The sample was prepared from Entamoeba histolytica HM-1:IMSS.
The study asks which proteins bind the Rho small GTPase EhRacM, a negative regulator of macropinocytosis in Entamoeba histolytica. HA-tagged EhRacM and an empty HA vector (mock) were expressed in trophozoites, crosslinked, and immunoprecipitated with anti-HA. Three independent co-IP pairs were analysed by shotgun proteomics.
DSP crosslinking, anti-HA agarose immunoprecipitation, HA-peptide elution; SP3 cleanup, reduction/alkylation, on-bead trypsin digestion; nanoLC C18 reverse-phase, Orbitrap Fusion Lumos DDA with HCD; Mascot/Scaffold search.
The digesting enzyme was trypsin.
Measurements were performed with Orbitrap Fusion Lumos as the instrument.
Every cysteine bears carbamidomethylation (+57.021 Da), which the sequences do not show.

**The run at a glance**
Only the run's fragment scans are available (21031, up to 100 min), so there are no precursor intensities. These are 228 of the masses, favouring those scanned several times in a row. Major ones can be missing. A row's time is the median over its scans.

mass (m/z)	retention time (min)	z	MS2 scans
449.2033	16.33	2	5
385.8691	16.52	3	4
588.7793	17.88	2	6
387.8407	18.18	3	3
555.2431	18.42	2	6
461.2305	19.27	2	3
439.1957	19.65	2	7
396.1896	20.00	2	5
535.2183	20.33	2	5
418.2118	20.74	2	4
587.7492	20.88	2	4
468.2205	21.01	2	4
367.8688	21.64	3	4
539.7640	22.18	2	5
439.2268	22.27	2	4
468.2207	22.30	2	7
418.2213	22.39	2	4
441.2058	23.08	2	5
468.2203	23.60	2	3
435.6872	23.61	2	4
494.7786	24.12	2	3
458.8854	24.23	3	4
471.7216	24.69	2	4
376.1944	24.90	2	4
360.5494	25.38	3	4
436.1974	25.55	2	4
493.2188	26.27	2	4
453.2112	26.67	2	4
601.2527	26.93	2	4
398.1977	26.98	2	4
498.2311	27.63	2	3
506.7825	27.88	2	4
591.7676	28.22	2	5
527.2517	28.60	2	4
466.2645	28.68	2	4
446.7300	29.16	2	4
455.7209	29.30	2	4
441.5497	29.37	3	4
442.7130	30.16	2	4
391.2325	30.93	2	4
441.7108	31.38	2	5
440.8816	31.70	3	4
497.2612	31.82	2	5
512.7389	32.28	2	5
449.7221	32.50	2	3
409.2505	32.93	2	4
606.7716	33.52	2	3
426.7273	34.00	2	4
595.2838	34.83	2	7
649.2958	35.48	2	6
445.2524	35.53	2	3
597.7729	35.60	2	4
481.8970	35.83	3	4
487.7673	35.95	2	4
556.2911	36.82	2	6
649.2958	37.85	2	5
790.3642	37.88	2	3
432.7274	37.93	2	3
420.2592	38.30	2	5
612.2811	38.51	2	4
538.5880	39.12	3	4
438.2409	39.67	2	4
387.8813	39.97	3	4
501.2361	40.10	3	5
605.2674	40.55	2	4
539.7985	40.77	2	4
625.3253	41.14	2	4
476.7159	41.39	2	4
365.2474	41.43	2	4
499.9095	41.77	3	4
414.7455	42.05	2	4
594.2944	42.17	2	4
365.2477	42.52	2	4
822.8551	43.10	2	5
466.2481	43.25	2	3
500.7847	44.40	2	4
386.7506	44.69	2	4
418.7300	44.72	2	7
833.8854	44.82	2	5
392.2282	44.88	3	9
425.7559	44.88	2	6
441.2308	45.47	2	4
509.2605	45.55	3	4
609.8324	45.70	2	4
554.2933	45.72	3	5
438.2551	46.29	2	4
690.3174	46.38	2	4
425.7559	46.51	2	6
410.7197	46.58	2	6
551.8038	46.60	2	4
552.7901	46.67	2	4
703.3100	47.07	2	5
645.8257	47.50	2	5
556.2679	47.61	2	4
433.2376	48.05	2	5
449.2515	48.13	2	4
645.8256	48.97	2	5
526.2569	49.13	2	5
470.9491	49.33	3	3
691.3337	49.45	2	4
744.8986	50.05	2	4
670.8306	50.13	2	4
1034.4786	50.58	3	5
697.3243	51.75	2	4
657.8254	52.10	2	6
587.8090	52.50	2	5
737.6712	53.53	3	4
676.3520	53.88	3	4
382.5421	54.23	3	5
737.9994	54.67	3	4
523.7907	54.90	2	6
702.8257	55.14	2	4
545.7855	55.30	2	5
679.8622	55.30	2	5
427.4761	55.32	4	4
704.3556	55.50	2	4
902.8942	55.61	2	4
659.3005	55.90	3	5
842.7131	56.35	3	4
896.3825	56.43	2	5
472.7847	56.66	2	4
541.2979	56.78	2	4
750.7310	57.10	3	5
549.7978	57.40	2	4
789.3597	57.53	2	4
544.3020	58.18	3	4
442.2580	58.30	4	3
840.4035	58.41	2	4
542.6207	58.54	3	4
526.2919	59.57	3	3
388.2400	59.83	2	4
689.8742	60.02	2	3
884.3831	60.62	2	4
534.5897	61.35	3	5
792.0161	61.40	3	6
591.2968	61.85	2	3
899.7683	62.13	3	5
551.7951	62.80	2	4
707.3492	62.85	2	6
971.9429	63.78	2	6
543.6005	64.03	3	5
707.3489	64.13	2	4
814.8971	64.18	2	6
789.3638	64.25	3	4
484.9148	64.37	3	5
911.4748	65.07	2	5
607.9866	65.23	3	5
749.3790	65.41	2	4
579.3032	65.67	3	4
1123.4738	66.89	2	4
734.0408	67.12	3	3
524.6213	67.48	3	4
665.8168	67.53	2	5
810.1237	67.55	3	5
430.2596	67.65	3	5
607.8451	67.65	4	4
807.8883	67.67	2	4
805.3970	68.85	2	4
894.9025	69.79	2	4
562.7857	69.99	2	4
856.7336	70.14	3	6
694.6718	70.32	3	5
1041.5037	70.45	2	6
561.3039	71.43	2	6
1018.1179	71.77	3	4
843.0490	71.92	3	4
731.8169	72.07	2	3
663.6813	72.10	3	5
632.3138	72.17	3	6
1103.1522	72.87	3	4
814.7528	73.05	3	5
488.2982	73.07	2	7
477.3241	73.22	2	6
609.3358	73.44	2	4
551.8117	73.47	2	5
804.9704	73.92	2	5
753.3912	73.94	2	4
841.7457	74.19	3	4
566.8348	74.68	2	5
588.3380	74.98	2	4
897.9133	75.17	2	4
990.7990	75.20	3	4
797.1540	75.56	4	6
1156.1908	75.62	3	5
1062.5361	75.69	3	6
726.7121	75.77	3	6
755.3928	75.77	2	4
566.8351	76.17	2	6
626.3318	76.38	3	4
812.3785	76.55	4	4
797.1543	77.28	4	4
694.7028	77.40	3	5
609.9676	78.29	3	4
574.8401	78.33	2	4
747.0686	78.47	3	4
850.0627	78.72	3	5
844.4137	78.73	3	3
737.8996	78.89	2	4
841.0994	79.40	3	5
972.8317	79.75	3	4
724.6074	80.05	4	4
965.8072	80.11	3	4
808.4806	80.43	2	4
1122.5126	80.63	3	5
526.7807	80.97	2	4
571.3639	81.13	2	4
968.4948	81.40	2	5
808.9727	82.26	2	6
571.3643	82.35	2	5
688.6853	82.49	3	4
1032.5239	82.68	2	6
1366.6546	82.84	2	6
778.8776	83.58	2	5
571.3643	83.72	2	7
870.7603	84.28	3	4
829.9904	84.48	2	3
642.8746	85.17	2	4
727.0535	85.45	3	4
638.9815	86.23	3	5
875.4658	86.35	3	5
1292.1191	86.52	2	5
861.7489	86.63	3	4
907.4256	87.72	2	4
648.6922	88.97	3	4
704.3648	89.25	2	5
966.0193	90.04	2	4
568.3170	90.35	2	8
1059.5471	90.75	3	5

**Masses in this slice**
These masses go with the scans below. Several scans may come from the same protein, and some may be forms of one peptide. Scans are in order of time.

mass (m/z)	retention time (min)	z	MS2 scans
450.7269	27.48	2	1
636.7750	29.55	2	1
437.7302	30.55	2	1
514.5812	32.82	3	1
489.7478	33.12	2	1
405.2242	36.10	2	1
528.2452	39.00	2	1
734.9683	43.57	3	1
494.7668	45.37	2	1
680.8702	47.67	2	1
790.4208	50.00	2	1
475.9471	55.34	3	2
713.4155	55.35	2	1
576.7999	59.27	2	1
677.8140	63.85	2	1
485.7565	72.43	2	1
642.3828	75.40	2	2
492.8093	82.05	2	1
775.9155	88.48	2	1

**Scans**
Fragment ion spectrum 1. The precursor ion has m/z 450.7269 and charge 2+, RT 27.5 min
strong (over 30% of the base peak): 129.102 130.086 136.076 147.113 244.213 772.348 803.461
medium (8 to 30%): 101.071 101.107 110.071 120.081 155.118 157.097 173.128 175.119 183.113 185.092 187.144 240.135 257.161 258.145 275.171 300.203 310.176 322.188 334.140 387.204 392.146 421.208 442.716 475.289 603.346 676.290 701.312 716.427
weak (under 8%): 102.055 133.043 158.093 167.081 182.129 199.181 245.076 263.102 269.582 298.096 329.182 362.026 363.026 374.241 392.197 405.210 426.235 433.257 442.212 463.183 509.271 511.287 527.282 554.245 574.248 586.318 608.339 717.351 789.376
Assignments: 147.113 [y1] | 310.176 [y2] | 554.245 [y4] | 701.312 [y5] | 772.348 [y6] | 129.102 [y1-H2O] | 130.086 [y1-NH3] | 421.208 [y3-H2O] | 182.129 [b2-H2O] | 183.113 [b2-NH3] | 574.248 [b5-NH3] | 101.107 [a1] | 442.212 [prec-NH3++] | 334.140 [internal AFD] | 392.146 [internal FDE] | 463.183 [internal AFDE] | 102.055 [imm. E] | 120.081 [imm. F] | 136.076 [imm. Y]
Leading candidate: KAFDEYK [0.99]
Source protein: nucleoside-diphosphate kinase (EHI_104360, C4LZ47)

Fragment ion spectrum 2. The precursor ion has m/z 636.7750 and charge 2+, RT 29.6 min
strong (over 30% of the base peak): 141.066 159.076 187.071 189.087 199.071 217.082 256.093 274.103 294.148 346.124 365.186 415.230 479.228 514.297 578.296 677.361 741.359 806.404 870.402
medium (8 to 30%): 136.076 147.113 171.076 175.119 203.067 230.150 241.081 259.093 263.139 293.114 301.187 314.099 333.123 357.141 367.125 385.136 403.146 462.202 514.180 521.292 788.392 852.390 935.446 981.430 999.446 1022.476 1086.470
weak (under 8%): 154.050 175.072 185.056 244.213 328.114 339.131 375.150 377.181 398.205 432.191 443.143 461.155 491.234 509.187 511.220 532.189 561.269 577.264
Assignments: 147.113 [y1] | 294.148 [y2] | 365.186 [y3] | 479.228 [y4] | 578.296 [y5] | 741.359 [y6] | 870.402 [y7] | 999.446 [y8] | 1086.470 [y9] | 187.071 [b2] | 274.103 [b3] | 403.146 [b4] | 532.189 [b5] | 230.150 [y2-CH4SO] | 301.187 [y3-CH4SO] | 415.230 [y4-CH4SO] | 462.202 [y4-NH3] | 514.297 [y5-CH4SO] | 561.269 [y5-NH3] | 677.361 [y6-CH4SO] | 806.404 [y7-CH4SO] | 852.390 [y7-H2O] | 935.446 [y8-CH4SO] | 981.430 [y8-H2O] | 1022.476 [y9-CH4SO] | 256.093 [b3-H2O] | 385.136 [b4-H2O] | 514.180 [b5-H2O] | 159.076 [a2] | 375.150 [a4] | 175.072 [internal DS-CO] | 185.056 [internal DS-H2O] | 189.087 [internal SE-CO] | 199.071 [internal SE-H2O] | 203.067 [internal DS] | 217.082 [internal SE] | 241.081 [internal EE-H2O] | 259.093 [internal EE] | 263.139 [internal YV] | 293.114 [internal EY] | 328.114 [internal SEE-H2O] | 333.123 [internal NAM(+15.99)] | 346.124 [internal SEE] | 377.181 [internal YVN] | 432.191 [internal VNAM(+15.99)] | 509.187 [internal SEEY] | 136.076 [imm. Y]
Leading candidate: ADSEEYVNAM(+15.99)K [0.99]
Source protein: nucleoside-diphosphate kinase (EHI_104360, C4LZ47)

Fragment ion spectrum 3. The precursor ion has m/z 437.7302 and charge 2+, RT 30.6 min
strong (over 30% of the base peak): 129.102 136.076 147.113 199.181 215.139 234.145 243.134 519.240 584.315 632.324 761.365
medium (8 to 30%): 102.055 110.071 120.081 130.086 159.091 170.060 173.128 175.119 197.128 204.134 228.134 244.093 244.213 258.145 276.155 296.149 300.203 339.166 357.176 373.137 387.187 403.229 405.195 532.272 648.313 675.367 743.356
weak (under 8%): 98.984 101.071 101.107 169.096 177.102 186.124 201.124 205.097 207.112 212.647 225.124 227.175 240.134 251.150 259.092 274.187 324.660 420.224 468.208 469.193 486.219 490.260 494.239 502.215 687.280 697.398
Assignments: 147.113 [y1] | 276.155 [y2] | 405.195 [y3] | 519.240 [y4] | 632.324 [y5] | 761.365 [y6] | 243.134 [b2] | 129.102 [y1-H2O] | 130.086 [y1-NH3] | 258.145 [y2-H2O] | 387.187 [y3-H2O] | 502.215 [y4-NH3] | 743.356 [y6-H2O] | 225.124 [b2-H2O] | 215.139 [a2] | 228.134 [internal LN] | 244.093 [internal NE] | 259.092 [internal EE] | 339.166 [internal ELN-H2O] | 357.176 [internal ELN] | 373.137 [internal NEE] | 486.219 [internal ELNE] | 101.107 [imm. K] | 102.055 [imm. E]
Leading candidate: IELNEEK [0.98]
Source protein: nucleoside-diphosphate kinase (EHI_104360, C4LZ47)

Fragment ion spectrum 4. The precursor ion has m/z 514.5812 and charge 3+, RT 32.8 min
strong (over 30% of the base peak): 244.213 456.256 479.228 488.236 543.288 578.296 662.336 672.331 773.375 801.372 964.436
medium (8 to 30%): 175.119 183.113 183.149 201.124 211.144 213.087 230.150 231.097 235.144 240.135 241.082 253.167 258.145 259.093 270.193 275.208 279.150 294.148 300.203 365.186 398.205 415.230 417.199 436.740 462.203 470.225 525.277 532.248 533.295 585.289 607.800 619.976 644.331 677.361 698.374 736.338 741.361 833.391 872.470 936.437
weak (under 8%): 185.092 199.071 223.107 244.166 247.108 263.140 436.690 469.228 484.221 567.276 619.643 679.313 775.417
Compared with scan 2, this peptide measures about 269.19 Da heavier. The peaks in common include scan 2's y2, y3, y4, y5 and y6. Shifted by that mass: scan 2's b2 to 456.256 (b4 here), b3 to 543.288 (b5 here), b4 to 672.331 (b6 here), b5 to 801.372 (b7 here).
Assignments: 294.148 [y2] | 365.186 [y3] | 479.228 [y4] | 578.296 [y5] | 741.361 [y6] | 270.193 [b2] | 456.256 [b4] | 543.288 [b5] | 672.331 [b6] | 801.372 [b7] | 964.436 [b8] | 230.150 [y2-CH4SO] | 415.230 [y4-CH4SO] | 462.203 [y4-NH3] | 677.361 [y6-CH4SO] | 253.167 [b2-NH3] | 525.277 [b5-H2O] | 263.140 [b5-H2O++] | 644.331 [a6] | 773.375 [a7] | 936.437 [a8] | 231.097 [internal EE-CO] | 241.082 [internal EE-H2O] | 259.093 [internal EE]
Leading candidate: IRADSEEYVNAM(+15.99)K [0.99]
Source protein: nucleoside-diphosphate kinase (EHI_104360, C4LZ47)

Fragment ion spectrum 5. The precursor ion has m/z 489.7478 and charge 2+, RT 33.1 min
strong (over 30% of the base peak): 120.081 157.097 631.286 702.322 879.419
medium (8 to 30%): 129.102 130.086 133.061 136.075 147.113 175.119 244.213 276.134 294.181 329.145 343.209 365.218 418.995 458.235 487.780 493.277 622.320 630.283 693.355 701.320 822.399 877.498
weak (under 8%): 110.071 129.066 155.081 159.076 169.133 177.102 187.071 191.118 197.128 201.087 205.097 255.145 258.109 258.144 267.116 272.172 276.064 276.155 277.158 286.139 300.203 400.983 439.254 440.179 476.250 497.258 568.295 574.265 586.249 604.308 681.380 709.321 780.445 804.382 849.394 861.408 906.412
Assignments: 147.113 [y1] | 294.181 [y2] | 365.218 [y3] | 493.277 [y4] | 622.320 [y5] | 693.355 [y6] | 822.399 [y7] | 879.419 [y8] | 157.097 [b2] | 286.139 [b3] | 130.086 [y1-NH3] | 476.250 [y4-NH3] | 604.308 [y5-H2O] | 804.382 [y7-H2O] | 861.408 [y8-H2O] | 129.102 [a2] | 258.144 [a3] | 159.076 [internal GE-CO] | 187.071 [internal GE] | 201.087 [internal EA] | 258.109 [internal EQ] | 329.145 [internal AEQ] | 120.081 [imm. F]
Leading candidate: VGEAEQAFK [0.99]
Source protein: WD domain containing protein (EHI_103410, A0A8U0WQ03)

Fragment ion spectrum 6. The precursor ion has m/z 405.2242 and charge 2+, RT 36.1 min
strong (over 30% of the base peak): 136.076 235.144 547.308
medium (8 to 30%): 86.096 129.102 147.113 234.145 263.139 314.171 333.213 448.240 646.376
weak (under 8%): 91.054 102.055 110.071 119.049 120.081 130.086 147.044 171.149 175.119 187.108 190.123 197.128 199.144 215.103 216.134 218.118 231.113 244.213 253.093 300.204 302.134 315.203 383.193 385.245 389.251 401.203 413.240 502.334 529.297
Assignments: 147.113 [y1] | 234.145 [y2] | 333.213 [y3] | 448.240 [y4] | 547.308 [y5] | 646.376 [y6] | 263.139 [b2] | 129.102 [y1-H2O] | 130.086 [y1-NH3] | 216.134 [y2-H2O] | 315.203 [y3-H2O] | 529.297 [y5-H2O] | 235.144 [a2] | 171.149 [internal VV-CO] | 187.108 [internal VS] | 199.144 [internal VV] | 215.103 [internal VD] | 302.134 [internal DVS] | 314.171 [internal VVD] | 401.203 [internal VDVS] | 413.240 [internal VVDV] | 136.076 [imm. Y]
Leading candidate: YVVDVSK [0.99]
Source protein: WD domain containing protein (EHI_103410, A0A8U0WQ03)

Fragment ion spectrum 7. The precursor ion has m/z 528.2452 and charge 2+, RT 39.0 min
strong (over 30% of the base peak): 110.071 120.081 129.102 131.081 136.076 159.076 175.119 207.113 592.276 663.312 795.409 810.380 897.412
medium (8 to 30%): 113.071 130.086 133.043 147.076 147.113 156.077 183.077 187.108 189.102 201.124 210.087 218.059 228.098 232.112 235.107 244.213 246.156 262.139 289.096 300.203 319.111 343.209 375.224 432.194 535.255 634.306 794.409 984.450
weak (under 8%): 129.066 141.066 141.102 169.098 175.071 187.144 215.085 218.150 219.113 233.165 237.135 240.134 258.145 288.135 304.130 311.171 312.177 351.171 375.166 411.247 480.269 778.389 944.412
Assignments: 147.113 [y1] | 262.139 [y2] | 375.224 [y3] | 535.255 [y4] | 592.276 [y5] | 663.312 [y6] | 810.380 [y7] | 897.412 [y8] | 984.450 [y9] | 159.076 [b2] | 129.102 [y1-H2O] | 130.086 [y1-NH3] | 141.066 [b2-H2O] | 228.098 [b3-H2O] | 375.166 [b4-H2O] | 131.081 [a2] | 129.066 [internal AG] | 147.076 [internal SS-CO] | 175.071 [internal SS] | 207.113 [internal SF-CO] | 218.059 [internal GC] | 219.113 [internal FA] | 235.107 [internal SF] | 289.096 [internal AGC] | 120.081 [imm. F] | 133.043 [imm. C(cam)]
Leading candidate: ASSFAGCIDK [0.99]
Source protein: WD domain containing protein (EHI_103410, A0A8U0WQ03)

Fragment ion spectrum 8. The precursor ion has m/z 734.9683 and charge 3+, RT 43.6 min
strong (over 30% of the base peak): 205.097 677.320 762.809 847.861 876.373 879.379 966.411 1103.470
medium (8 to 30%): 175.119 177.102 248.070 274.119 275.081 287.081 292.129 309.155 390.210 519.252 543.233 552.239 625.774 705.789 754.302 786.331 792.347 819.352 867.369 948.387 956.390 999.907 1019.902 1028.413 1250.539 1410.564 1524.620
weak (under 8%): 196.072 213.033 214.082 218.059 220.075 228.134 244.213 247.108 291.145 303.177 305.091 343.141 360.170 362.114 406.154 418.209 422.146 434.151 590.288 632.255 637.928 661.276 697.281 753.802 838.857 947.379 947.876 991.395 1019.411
Assignments: 175.119 [y1] | 303.177 [y3] | 390.210 [y4] | 519.252 [y5] | 590.288 [y6] | 677.320 [y7] | 792.347 [y8] | 879.379 [y9] | 966.411 [y10] | 1103.470 [y11] | 552.239 [y11++] | 1250.539 [y12] | 625.774 [y12++] | 1410.564 [y13] | 705.789 [y13++] | 1524.620 [y14] | 762.809 [y14++] | 819.352 [y15++] | 847.861 [y16++] | 876.373 [y17++] | 956.390 [y18++] | 637.928 [y18+++] | 999.907 [y19++] | 1028.413 [y20++] | 205.097 [b2] | 292.129 [b3] | 543.233 [y11-H2O++] | 753.802 [y14-H2O++] | 754.302 [y14-NH3++] | 838.857 [y16-H2O++] | 867.369 [y17-H2O++] | 947.379 [y18-H2O++] | 947.876 [y18-NH3++] | 991.395 [y19-NH3++] | 1019.411 [y20-H2O++] | 1019.902 [y20-NH3++] | 274.119 [b3-H2O] | 434.151 [b4-H2O] | 661.276 [b7-H2O] | 177.102 [a2] | 218.059 [internal CG] | 220.075 [internal SC-CO] | 228.134 [internal IN] | 248.070 [internal SC] | 275.081 [internal NC] | 287.081 [internal GSC-H2O] | 305.091 [internal GSC] | 362.114 [internal GSCG] | 422.146 [internal NCF]
Leading candidate: FGSCGGINCFHSSDSAESGAR [0.99]
Source protein: nucleoside-diphosphate kinase (EHI_104360, C4LZ47)

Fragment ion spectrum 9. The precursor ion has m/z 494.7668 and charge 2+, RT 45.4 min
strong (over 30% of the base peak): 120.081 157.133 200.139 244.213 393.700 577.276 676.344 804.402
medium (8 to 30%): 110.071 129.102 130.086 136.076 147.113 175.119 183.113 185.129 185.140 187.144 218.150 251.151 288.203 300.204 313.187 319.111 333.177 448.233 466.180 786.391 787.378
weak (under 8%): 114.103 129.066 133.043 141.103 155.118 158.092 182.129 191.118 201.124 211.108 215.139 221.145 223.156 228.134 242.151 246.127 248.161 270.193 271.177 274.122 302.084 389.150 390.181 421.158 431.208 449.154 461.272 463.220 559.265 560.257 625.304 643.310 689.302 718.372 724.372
Assignments: 175.119 [y1] | 288.203 [y2] | 448.233 [y3] | 577.276 [y4] | 676.344 [y5] | 804.402 [y6] | 185.129 [b2] | 313.187 [b3] | 158.092 [y1-NH3] | 270.193 [y2-H2O] | 271.177 [y2-NH3] | 431.208 [y3-NH3] | 559.265 [y4-H2O] | 786.391 [y6-H2O] | 787.378 [y6-NH3] | 393.700 [y6-H2O++] | 157.133 [a2] | 200.139 [internal QV-CO] | 228.134 [internal QV] | 242.151 [internal IQ] | 246.127 [internal CL-CO] | 274.122 [internal CL] | 389.150 [internal VEC] | 133.043 [imm. C(cam)]
Leading candidate: AIQVECLR [0.99]
Source protein: nucleoside-diphosphate kinase (EHI_104360, C4LZ47)

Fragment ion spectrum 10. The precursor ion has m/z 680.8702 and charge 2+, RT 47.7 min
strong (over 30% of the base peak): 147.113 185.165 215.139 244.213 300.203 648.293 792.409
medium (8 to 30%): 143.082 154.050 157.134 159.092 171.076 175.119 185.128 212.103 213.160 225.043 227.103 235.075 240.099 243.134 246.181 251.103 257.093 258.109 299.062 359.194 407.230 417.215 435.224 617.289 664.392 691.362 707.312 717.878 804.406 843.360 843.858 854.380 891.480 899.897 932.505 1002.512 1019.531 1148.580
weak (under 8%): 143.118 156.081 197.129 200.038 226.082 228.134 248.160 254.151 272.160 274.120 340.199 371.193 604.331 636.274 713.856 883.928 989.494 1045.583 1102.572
Assignments: 147.113 [y1] | 248.160 [y2] | 604.331 [y5] | 691.362 [y6] | 792.409 [y7] | 891.480 [y8] | 1019.531 [y9] | 1148.580 [y10] | 213.160 [b2] | 359.194 [y3-H2O] | 1002.512 [y9-NH3] | 185.165 [a2] | 371.193 [internal LEQ]
Leading candidate: VLEQVTSNIETK [0.99]
Source protein: WD domain containing protein (EHI_103410, A0A8U0WQ03)

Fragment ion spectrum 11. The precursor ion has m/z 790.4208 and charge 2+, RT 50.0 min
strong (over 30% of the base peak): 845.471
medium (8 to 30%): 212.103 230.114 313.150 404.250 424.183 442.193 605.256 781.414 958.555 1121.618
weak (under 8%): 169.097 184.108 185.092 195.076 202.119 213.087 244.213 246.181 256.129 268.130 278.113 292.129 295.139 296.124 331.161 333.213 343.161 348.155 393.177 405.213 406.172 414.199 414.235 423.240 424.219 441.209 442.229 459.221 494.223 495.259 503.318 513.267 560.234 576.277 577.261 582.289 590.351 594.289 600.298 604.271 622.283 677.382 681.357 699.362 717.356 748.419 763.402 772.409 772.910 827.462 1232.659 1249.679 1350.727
Assignments: 246.181 [y2] | 333.213 [y3] | 404.250 [y4] | 503.318 [y5] | 590.351 [y6] | 677.382 [y7] | 748.419 [y8] | 845.471 [y9] | 423.240 [y9++] | 958.555 [y10] | 1121.618 [y11] | 1249.679 [y12] | 1350.727 [y13] | 230.114 [b2] | 331.161 [b3] | 459.221 [b4] | 622.283 [b5] | 827.462 [y9-H2O] | 414.235 [y9-H2O++] | 1232.659 [y12-NH3] | 212.103 [b2-H2O] | 213.087 [b2-NH3] | 313.150 [b3-H2O] | 441.209 [b4-H2O] | 442.193 [b4-NH3] | 604.271 [b5-H2O] | 605.256 [b5-NH3] | 717.356 [b6-H2O] | 202.119 [a2] | 594.289 [a5] | 781.414 [prec-H2O++] | 169.097 [internal PA] | 256.129 [internal PAS] | 292.129 [internal QY] | 343.161 [internal PASS] | 393.177 [internal TQY] | 405.213 [internal QYI] | 442.229 [internal PASSV] | 494.223 [internal TTQY] | 513.267 [internal PASSVA]
Leading candidate: QTTQYIPASSVASVK [0.99]
Source protein: WD domain containing protein (EHI_103410, A0A8U0WQ03)

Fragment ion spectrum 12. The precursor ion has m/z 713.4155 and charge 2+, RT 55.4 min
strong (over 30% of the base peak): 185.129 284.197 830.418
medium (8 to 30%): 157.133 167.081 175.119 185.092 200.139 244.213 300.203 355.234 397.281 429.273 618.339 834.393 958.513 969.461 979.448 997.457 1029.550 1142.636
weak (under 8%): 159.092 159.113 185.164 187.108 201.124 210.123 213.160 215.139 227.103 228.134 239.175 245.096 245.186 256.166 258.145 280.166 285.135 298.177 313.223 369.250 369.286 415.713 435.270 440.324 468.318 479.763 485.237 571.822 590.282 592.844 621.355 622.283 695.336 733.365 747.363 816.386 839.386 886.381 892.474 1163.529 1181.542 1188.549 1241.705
Assignments: 175.119 [y1] | 618.339 [y5] | 733.365 [y6] | 830.418 [y7] | 415.713 [y7++] | 958.513 [y8] | 479.763 [y8++] | 1029.550 [y9] | 1142.636 [y10] | 571.822 [y10++] | 1241.705 [y11] | 621.355 [y11++] | 185.129 [b2] | 284.197 [b3] | 397.281 [b4] | 468.318 [b5] | 157.133 [a2] | 369.286 [a4] | 440.324 [a5] | 185.164 [internal LV-CO] | 200.139 [internal AK] | 213.160 [internal LV] | 313.223 [internal LAK]
Leading candidate: ALVLAKPDAVCIR [0.99]
Source protein: nucleoside-diphosphate kinase (EHI_104360, C4LZ47)

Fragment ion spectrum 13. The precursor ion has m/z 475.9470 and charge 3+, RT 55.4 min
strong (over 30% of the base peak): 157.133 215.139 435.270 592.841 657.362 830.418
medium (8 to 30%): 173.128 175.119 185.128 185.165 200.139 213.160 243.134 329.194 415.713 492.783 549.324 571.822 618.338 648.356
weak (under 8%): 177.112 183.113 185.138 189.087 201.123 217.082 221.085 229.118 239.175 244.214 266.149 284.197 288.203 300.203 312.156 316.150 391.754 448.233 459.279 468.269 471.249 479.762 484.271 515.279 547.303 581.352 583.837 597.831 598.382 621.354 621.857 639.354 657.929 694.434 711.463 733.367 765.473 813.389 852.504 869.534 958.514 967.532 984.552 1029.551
The same neutral mass as scan 12, in a different charge state and at about the same time. Recurring here: that scan's y6, y7, y7++, y8, y8++, y9, y10++ and y11++.
Assignments: 175.119 [y1] | 288.203 [y2] | 448.233 [y3] | 547.303 [y4] | 618.338 [y5] | 733.367 [y6] | 830.418 [y7] | 415.713 [y7++] | 958.514 [y8] | 479.762 [y8++] | 1029.551 [y9] | 515.279 [y9++] | 571.822 [y10++] | 621.354 [y11++] | 185.128 [b2] | 284.197 [b3] | 813.389 [y7-NH3] | 471.249 [y8-NH3++] | 157.133 [a2] | 621.857 [y11++ isotope]
Leading candidate: ALVLAKPDAVCIR [0.99]
Source protein: nucleoside-diphosphate kinase (EHI_104360, C4LZ47)

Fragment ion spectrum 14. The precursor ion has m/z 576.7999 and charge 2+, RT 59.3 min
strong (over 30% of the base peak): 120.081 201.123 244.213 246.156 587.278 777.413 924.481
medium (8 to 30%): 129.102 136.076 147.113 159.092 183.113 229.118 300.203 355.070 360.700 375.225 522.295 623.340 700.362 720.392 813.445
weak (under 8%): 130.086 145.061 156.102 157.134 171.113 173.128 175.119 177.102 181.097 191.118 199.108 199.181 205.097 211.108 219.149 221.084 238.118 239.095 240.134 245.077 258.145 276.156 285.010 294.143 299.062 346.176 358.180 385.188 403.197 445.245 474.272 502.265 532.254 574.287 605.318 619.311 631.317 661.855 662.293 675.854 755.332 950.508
Assignments: 147.113 [y1] | 276.156 [y2] | 375.225 [y3] | 522.295 [y4] | 623.340 [y5] | 720.392 [y6] | 360.700 [y6++] | 777.413 [y7] | 924.481 [y8] | 229.118 [b2] | 129.102 [y1-H2O] | 130.086 [y1-NH3] | 258.145 [y2-H2O] | 211.108 [b2-H2O] | 358.180 [b3-H2O] | 201.123 [a2] | 171.113 [internal PT-CO] | 177.102 [internal FG-CO] | 181.097 [internal PT-H2O] | 199.108 [internal PT] | 205.097 [internal FG] | 346.176 [internal PTF] | 403.197 [internal FGPT] | 445.245 [internal PTFV] | 574.287 [internal PTFVE] | 120.081 [imm. F]
Leading candidate: EVFGPTFVEK [0.99]
Source protein: nucleoside-diphosphate kinase (EHI_104360, C4LZ47)

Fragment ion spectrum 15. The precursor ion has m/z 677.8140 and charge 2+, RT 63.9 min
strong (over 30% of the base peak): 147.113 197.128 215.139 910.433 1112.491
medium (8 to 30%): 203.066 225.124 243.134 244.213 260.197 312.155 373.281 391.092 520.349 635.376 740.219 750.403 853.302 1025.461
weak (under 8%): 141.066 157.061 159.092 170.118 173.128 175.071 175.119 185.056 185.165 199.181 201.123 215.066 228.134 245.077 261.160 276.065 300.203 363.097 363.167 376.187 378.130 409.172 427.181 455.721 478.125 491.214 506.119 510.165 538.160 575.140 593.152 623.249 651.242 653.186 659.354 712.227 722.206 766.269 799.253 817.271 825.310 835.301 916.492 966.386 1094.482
Assignments: 147.113 [y1] | 260.197 [y2] | 373.281 [y3] | 520.349 [y4] | 635.376 [y5] | 750.403 [y6] | 910.433 [y7] | 455.721 [y7++] | 1025.461 [y8] | 1112.491 [y9] | 243.134 [b2] | 1094.482 [y9-H2O] | 225.124 [b2-H2O] | 312.155 [b3-H2O] | 427.181 [b4-H2O] | 817.271 [b7-H2O] | 215.139 [a2] | 173.128 [internal LS-CO] | 175.071 [internal SD-CO] | 185.056 [internal SD-H2O] | 201.123 [internal LS] | 203.066 [internal SD] | 261.160 [internal FL] | 276.065 [internal DC] | 363.097 [internal SDC] | 376.187 [internal DFL] | 378.130 [internal DDF] | 391.092 [internal DCD] | 478.125 [internal SDCD] | 491.214 [internal DDFL] | 506.119 [internal DCDD] | 538.160 [internal CDDF]
Leading candidate: ELSDCDDFLIK [0.99]
Source protein: nucleoside-diphosphate kinase (EHI_104360, C4LZ47)

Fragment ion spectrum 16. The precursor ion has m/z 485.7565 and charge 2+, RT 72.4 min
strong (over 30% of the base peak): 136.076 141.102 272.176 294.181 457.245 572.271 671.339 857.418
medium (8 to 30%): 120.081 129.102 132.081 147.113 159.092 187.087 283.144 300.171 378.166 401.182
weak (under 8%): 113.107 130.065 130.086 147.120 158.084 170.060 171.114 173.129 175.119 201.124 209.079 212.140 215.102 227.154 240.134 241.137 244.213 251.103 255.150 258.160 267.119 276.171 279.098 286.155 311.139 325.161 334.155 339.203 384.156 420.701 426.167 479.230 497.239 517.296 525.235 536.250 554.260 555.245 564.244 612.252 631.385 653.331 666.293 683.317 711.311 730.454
Assignments: 147.113 [y1] | 294.181 [y2] | 457.245 [y3] | 572.271 [y4] | 671.339 [y5] | 857.418 [y6] | 300.171 [b2] | 129.102 [y1-H2O] | 130.086 [y1-NH3] | 276.171 [y2-H2O] | 554.260 [y4-H2O] | 555.245 [y4-NH3] | 653.331 [y5-H2O] | 420.701 [y6-NH3++] | 272.176 [a2] | 215.102 [internal VD] | 251.103 [internal DY-CO] | 258.160 [internal WV-CO] | 279.098 [internal DY] | 283.144 [internal YF-CO] | 286.155 [internal WV] | 311.139 [internal YF] | 378.166 [internal VDY] | 401.182 [internal WVD] | 426.167 [internal DYF] | 525.235 [internal VDYF] | 564.244 [internal WVDY] | 120.081 [imm. F] | 136.076 [imm. Y] | 159.092 [imm. W]
Leading candidate: LWVDYFK [0.99]
Source protein: nucleoside-diphosphate kinase (EHI_104360, C4LZ47)

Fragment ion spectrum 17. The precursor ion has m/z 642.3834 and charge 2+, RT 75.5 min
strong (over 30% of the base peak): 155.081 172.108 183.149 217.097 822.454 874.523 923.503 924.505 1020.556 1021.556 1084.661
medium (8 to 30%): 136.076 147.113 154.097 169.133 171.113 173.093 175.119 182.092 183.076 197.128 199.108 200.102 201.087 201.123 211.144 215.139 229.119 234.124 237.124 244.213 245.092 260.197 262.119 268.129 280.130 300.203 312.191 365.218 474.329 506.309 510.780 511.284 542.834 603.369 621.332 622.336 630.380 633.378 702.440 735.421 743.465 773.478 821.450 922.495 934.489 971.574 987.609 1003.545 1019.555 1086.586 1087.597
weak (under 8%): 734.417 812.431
Assignments: 147.113 [y1] | 260.197 [y2] | 474.329 [y4] | 603.369 [y5] | 702.440 [y6] | 773.478 [y7] | 874.523 [y8] | 987.609 [y9] | 1084.661 [y10] | 542.834 [y10++] | 200.102 [b2] | 511.284 [b5] | 182.092 [b2-H2O] | 183.076 [b2-NH3] | 280.130 [b3-NH3] | 172.108 [a2] | 633.378 [prec-H2O++] | 312.191 [internal PIT]
Leading candidate: QAPITAVETLLK [0.99]
Source protein: nucleoside-diphosphate kinase (EHI_104360, C4LZ47)
Probably mixed in: FNPTSLDFLAR/2 at m/z 640.84, with 175.119 [y1] | 262.119 [b2] | 506.309 [y4] | 621.332 [y5] | 734.417 [y6] | 821.450 [y7] | 922.495 [y8] | 1019.555 [y9]

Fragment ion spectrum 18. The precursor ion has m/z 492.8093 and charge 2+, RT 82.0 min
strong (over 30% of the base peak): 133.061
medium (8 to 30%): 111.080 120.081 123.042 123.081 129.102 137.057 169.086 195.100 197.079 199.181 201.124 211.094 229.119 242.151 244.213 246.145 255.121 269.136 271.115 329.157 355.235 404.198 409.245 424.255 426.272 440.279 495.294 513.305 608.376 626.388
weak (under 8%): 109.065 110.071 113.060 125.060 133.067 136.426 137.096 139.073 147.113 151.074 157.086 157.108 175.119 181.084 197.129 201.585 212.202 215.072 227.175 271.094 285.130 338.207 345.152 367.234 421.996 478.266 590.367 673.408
Assignments: 133.061 [y1] | 246.145 [y2] | 242.151 [b2] | 355.235 [b3] | 426.272 [b4] | 513.305 [b5] | 626.388 [b6] | 229.119 [y2-NH3] | 338.207 [b3-NH3] | 409.245 [b4-NH3] | 495.294 [b5-H2O] | 608.376 [b6-H2O]
Leading candidate: QLLASIILN [0.99]
Source protein: nucleoside-diphosphate kinase (EHI_104360, C4LZ47)

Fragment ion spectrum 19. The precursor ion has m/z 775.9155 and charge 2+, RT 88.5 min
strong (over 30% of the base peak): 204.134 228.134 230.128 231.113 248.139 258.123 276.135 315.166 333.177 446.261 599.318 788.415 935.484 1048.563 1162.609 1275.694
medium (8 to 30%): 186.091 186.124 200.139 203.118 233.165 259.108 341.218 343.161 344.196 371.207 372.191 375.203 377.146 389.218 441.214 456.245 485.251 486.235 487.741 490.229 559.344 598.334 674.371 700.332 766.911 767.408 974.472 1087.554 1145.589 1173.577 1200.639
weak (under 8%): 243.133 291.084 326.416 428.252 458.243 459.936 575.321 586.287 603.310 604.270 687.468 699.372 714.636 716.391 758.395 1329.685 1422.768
Assignments: 204.134 [y2] | 333.177 [y3] | 446.261 [y4] | 559.344 [y5] | 674.371 [y6] | 788.415 [y7] | 935.484 [y8] | 1048.563 [y9] | 1162.609 [y10] | 1275.694 [y11] | 1422.768 [y12] | 276.135 [b2] | 389.218 [b3] | 186.124 [y2-H2O] | 315.166 [y3-H2O] | 428.252 [y4-H2O] | 1145.589 [y10-NH3] | 258.123 [b2-H2O] | 259.108 [b2-NH3] | 371.207 [b3-H2O] | 372.191 [b3-NH3] | 485.251 [b4-H2O] | 486.235 [b4-NH3] | 598.334 [b5-H2O] | 599.318 [b5-NH3] | 974.472 [b8-H2O] | 1087.554 [b9-H2O] | 1200.639 [b10-H2O] | 1329.685 [b11-H2O] | 248.139 [a2] | 766.911 [prec-H2O++] | 767.408 [prec-NH3++] | 200.139 [internal IN-CO] | 228.134 [internal IN] | 243.133 [internal LE] | 341.218 [internal INL] | 343.161 [internal NDL] | 375.203 [internal FIN] | 377.146 [internal FND] | 456.245 [internal NDLL] | 490.229 [internal LFND]
Leading candidate: QFINLFNDLLEGK [0.99]
Source protein: WD domain containing protein (EHI_103410, A0A8U0WQ03)

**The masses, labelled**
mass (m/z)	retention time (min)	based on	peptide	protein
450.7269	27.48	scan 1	KAFDEYK	nucleoside-diphosphate kinase (C4LZ47)
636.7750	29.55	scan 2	ADSEEYVNAM(+15.99)K	nucleoside-diphosphate kinase (C4LZ47)
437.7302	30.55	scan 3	IELNEEK	nucleoside-diphosphate kinase (C4LZ47)
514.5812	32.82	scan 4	IRADSEEYVNAM(+15.99)K	nucleoside-diphosphate kinase (C4LZ47)
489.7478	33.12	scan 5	VGEAEQAFK	WD domain containing protein (A0A8U0WQ03)
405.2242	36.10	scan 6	YVVDVSK	WD domain containing protein (A0A8U0WQ03)
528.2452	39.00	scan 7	ASSFAGCIDK	WD domain containing protein (A0A8U0WQ03)
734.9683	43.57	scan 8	FGSCGGINCFHSSDSAESGAR	nucleoside-diphosphate kinase (C4LZ47)
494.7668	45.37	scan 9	AIQVECLR	nucleoside-diphosphate kinase (C4LZ47)
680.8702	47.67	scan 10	VLEQVTSNIETK	WD domain containing protein (A0A8U0WQ03)
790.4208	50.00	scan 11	QTTQYIPASSVASVK	WD domain containing protein (A0A8U0WQ03)
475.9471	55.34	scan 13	ALVLAKPDAVCIR	nucleoside-diphosphate kinase (C4LZ47)
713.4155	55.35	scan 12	ALVLAKPDAVCIR	nucleoside-diphosphate kinase (C4LZ47)
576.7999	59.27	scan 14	EVFGPTFVEK	nucleoside-diphosphate kinase (C4LZ47)
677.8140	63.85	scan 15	ELSDCDDFLIK	nucleoside-diphosphate kinase (C4LZ47)
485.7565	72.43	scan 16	LWVDYFK	nucleoside-diphosphate kinase (C4LZ47)
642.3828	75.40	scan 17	QAPITAVETLLK	nucleoside-diphosphate kinase (C4LZ47)
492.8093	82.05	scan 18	QLLASIILN	nucleoside-diphosphate kinase (C4LZ47)
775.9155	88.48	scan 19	QFINLFNDLLEGK	WD domain containing protein (A0A8U0WQ03)

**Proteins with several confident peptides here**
- Scans 1, 2, 3, 4, 8, 9, 12, 13, 14, 15, 16, 17 and 18: 12 peptides of nucleoside-diphosphate kinase (EHI_104360, C4LZ47). These scans cover residues 6-30, 92-109, 112-132, 136-149, 152-158 and 179-211 of its 211 residues.
- Scans 5, 6, 7, 10, 11 and 19: 6 peptides of WD domain containing protein (EHI_103410, A0A8U0WQ03). These scans cover residues 901-912, 929-938, 946-967 and 974-995 of its 998 residues.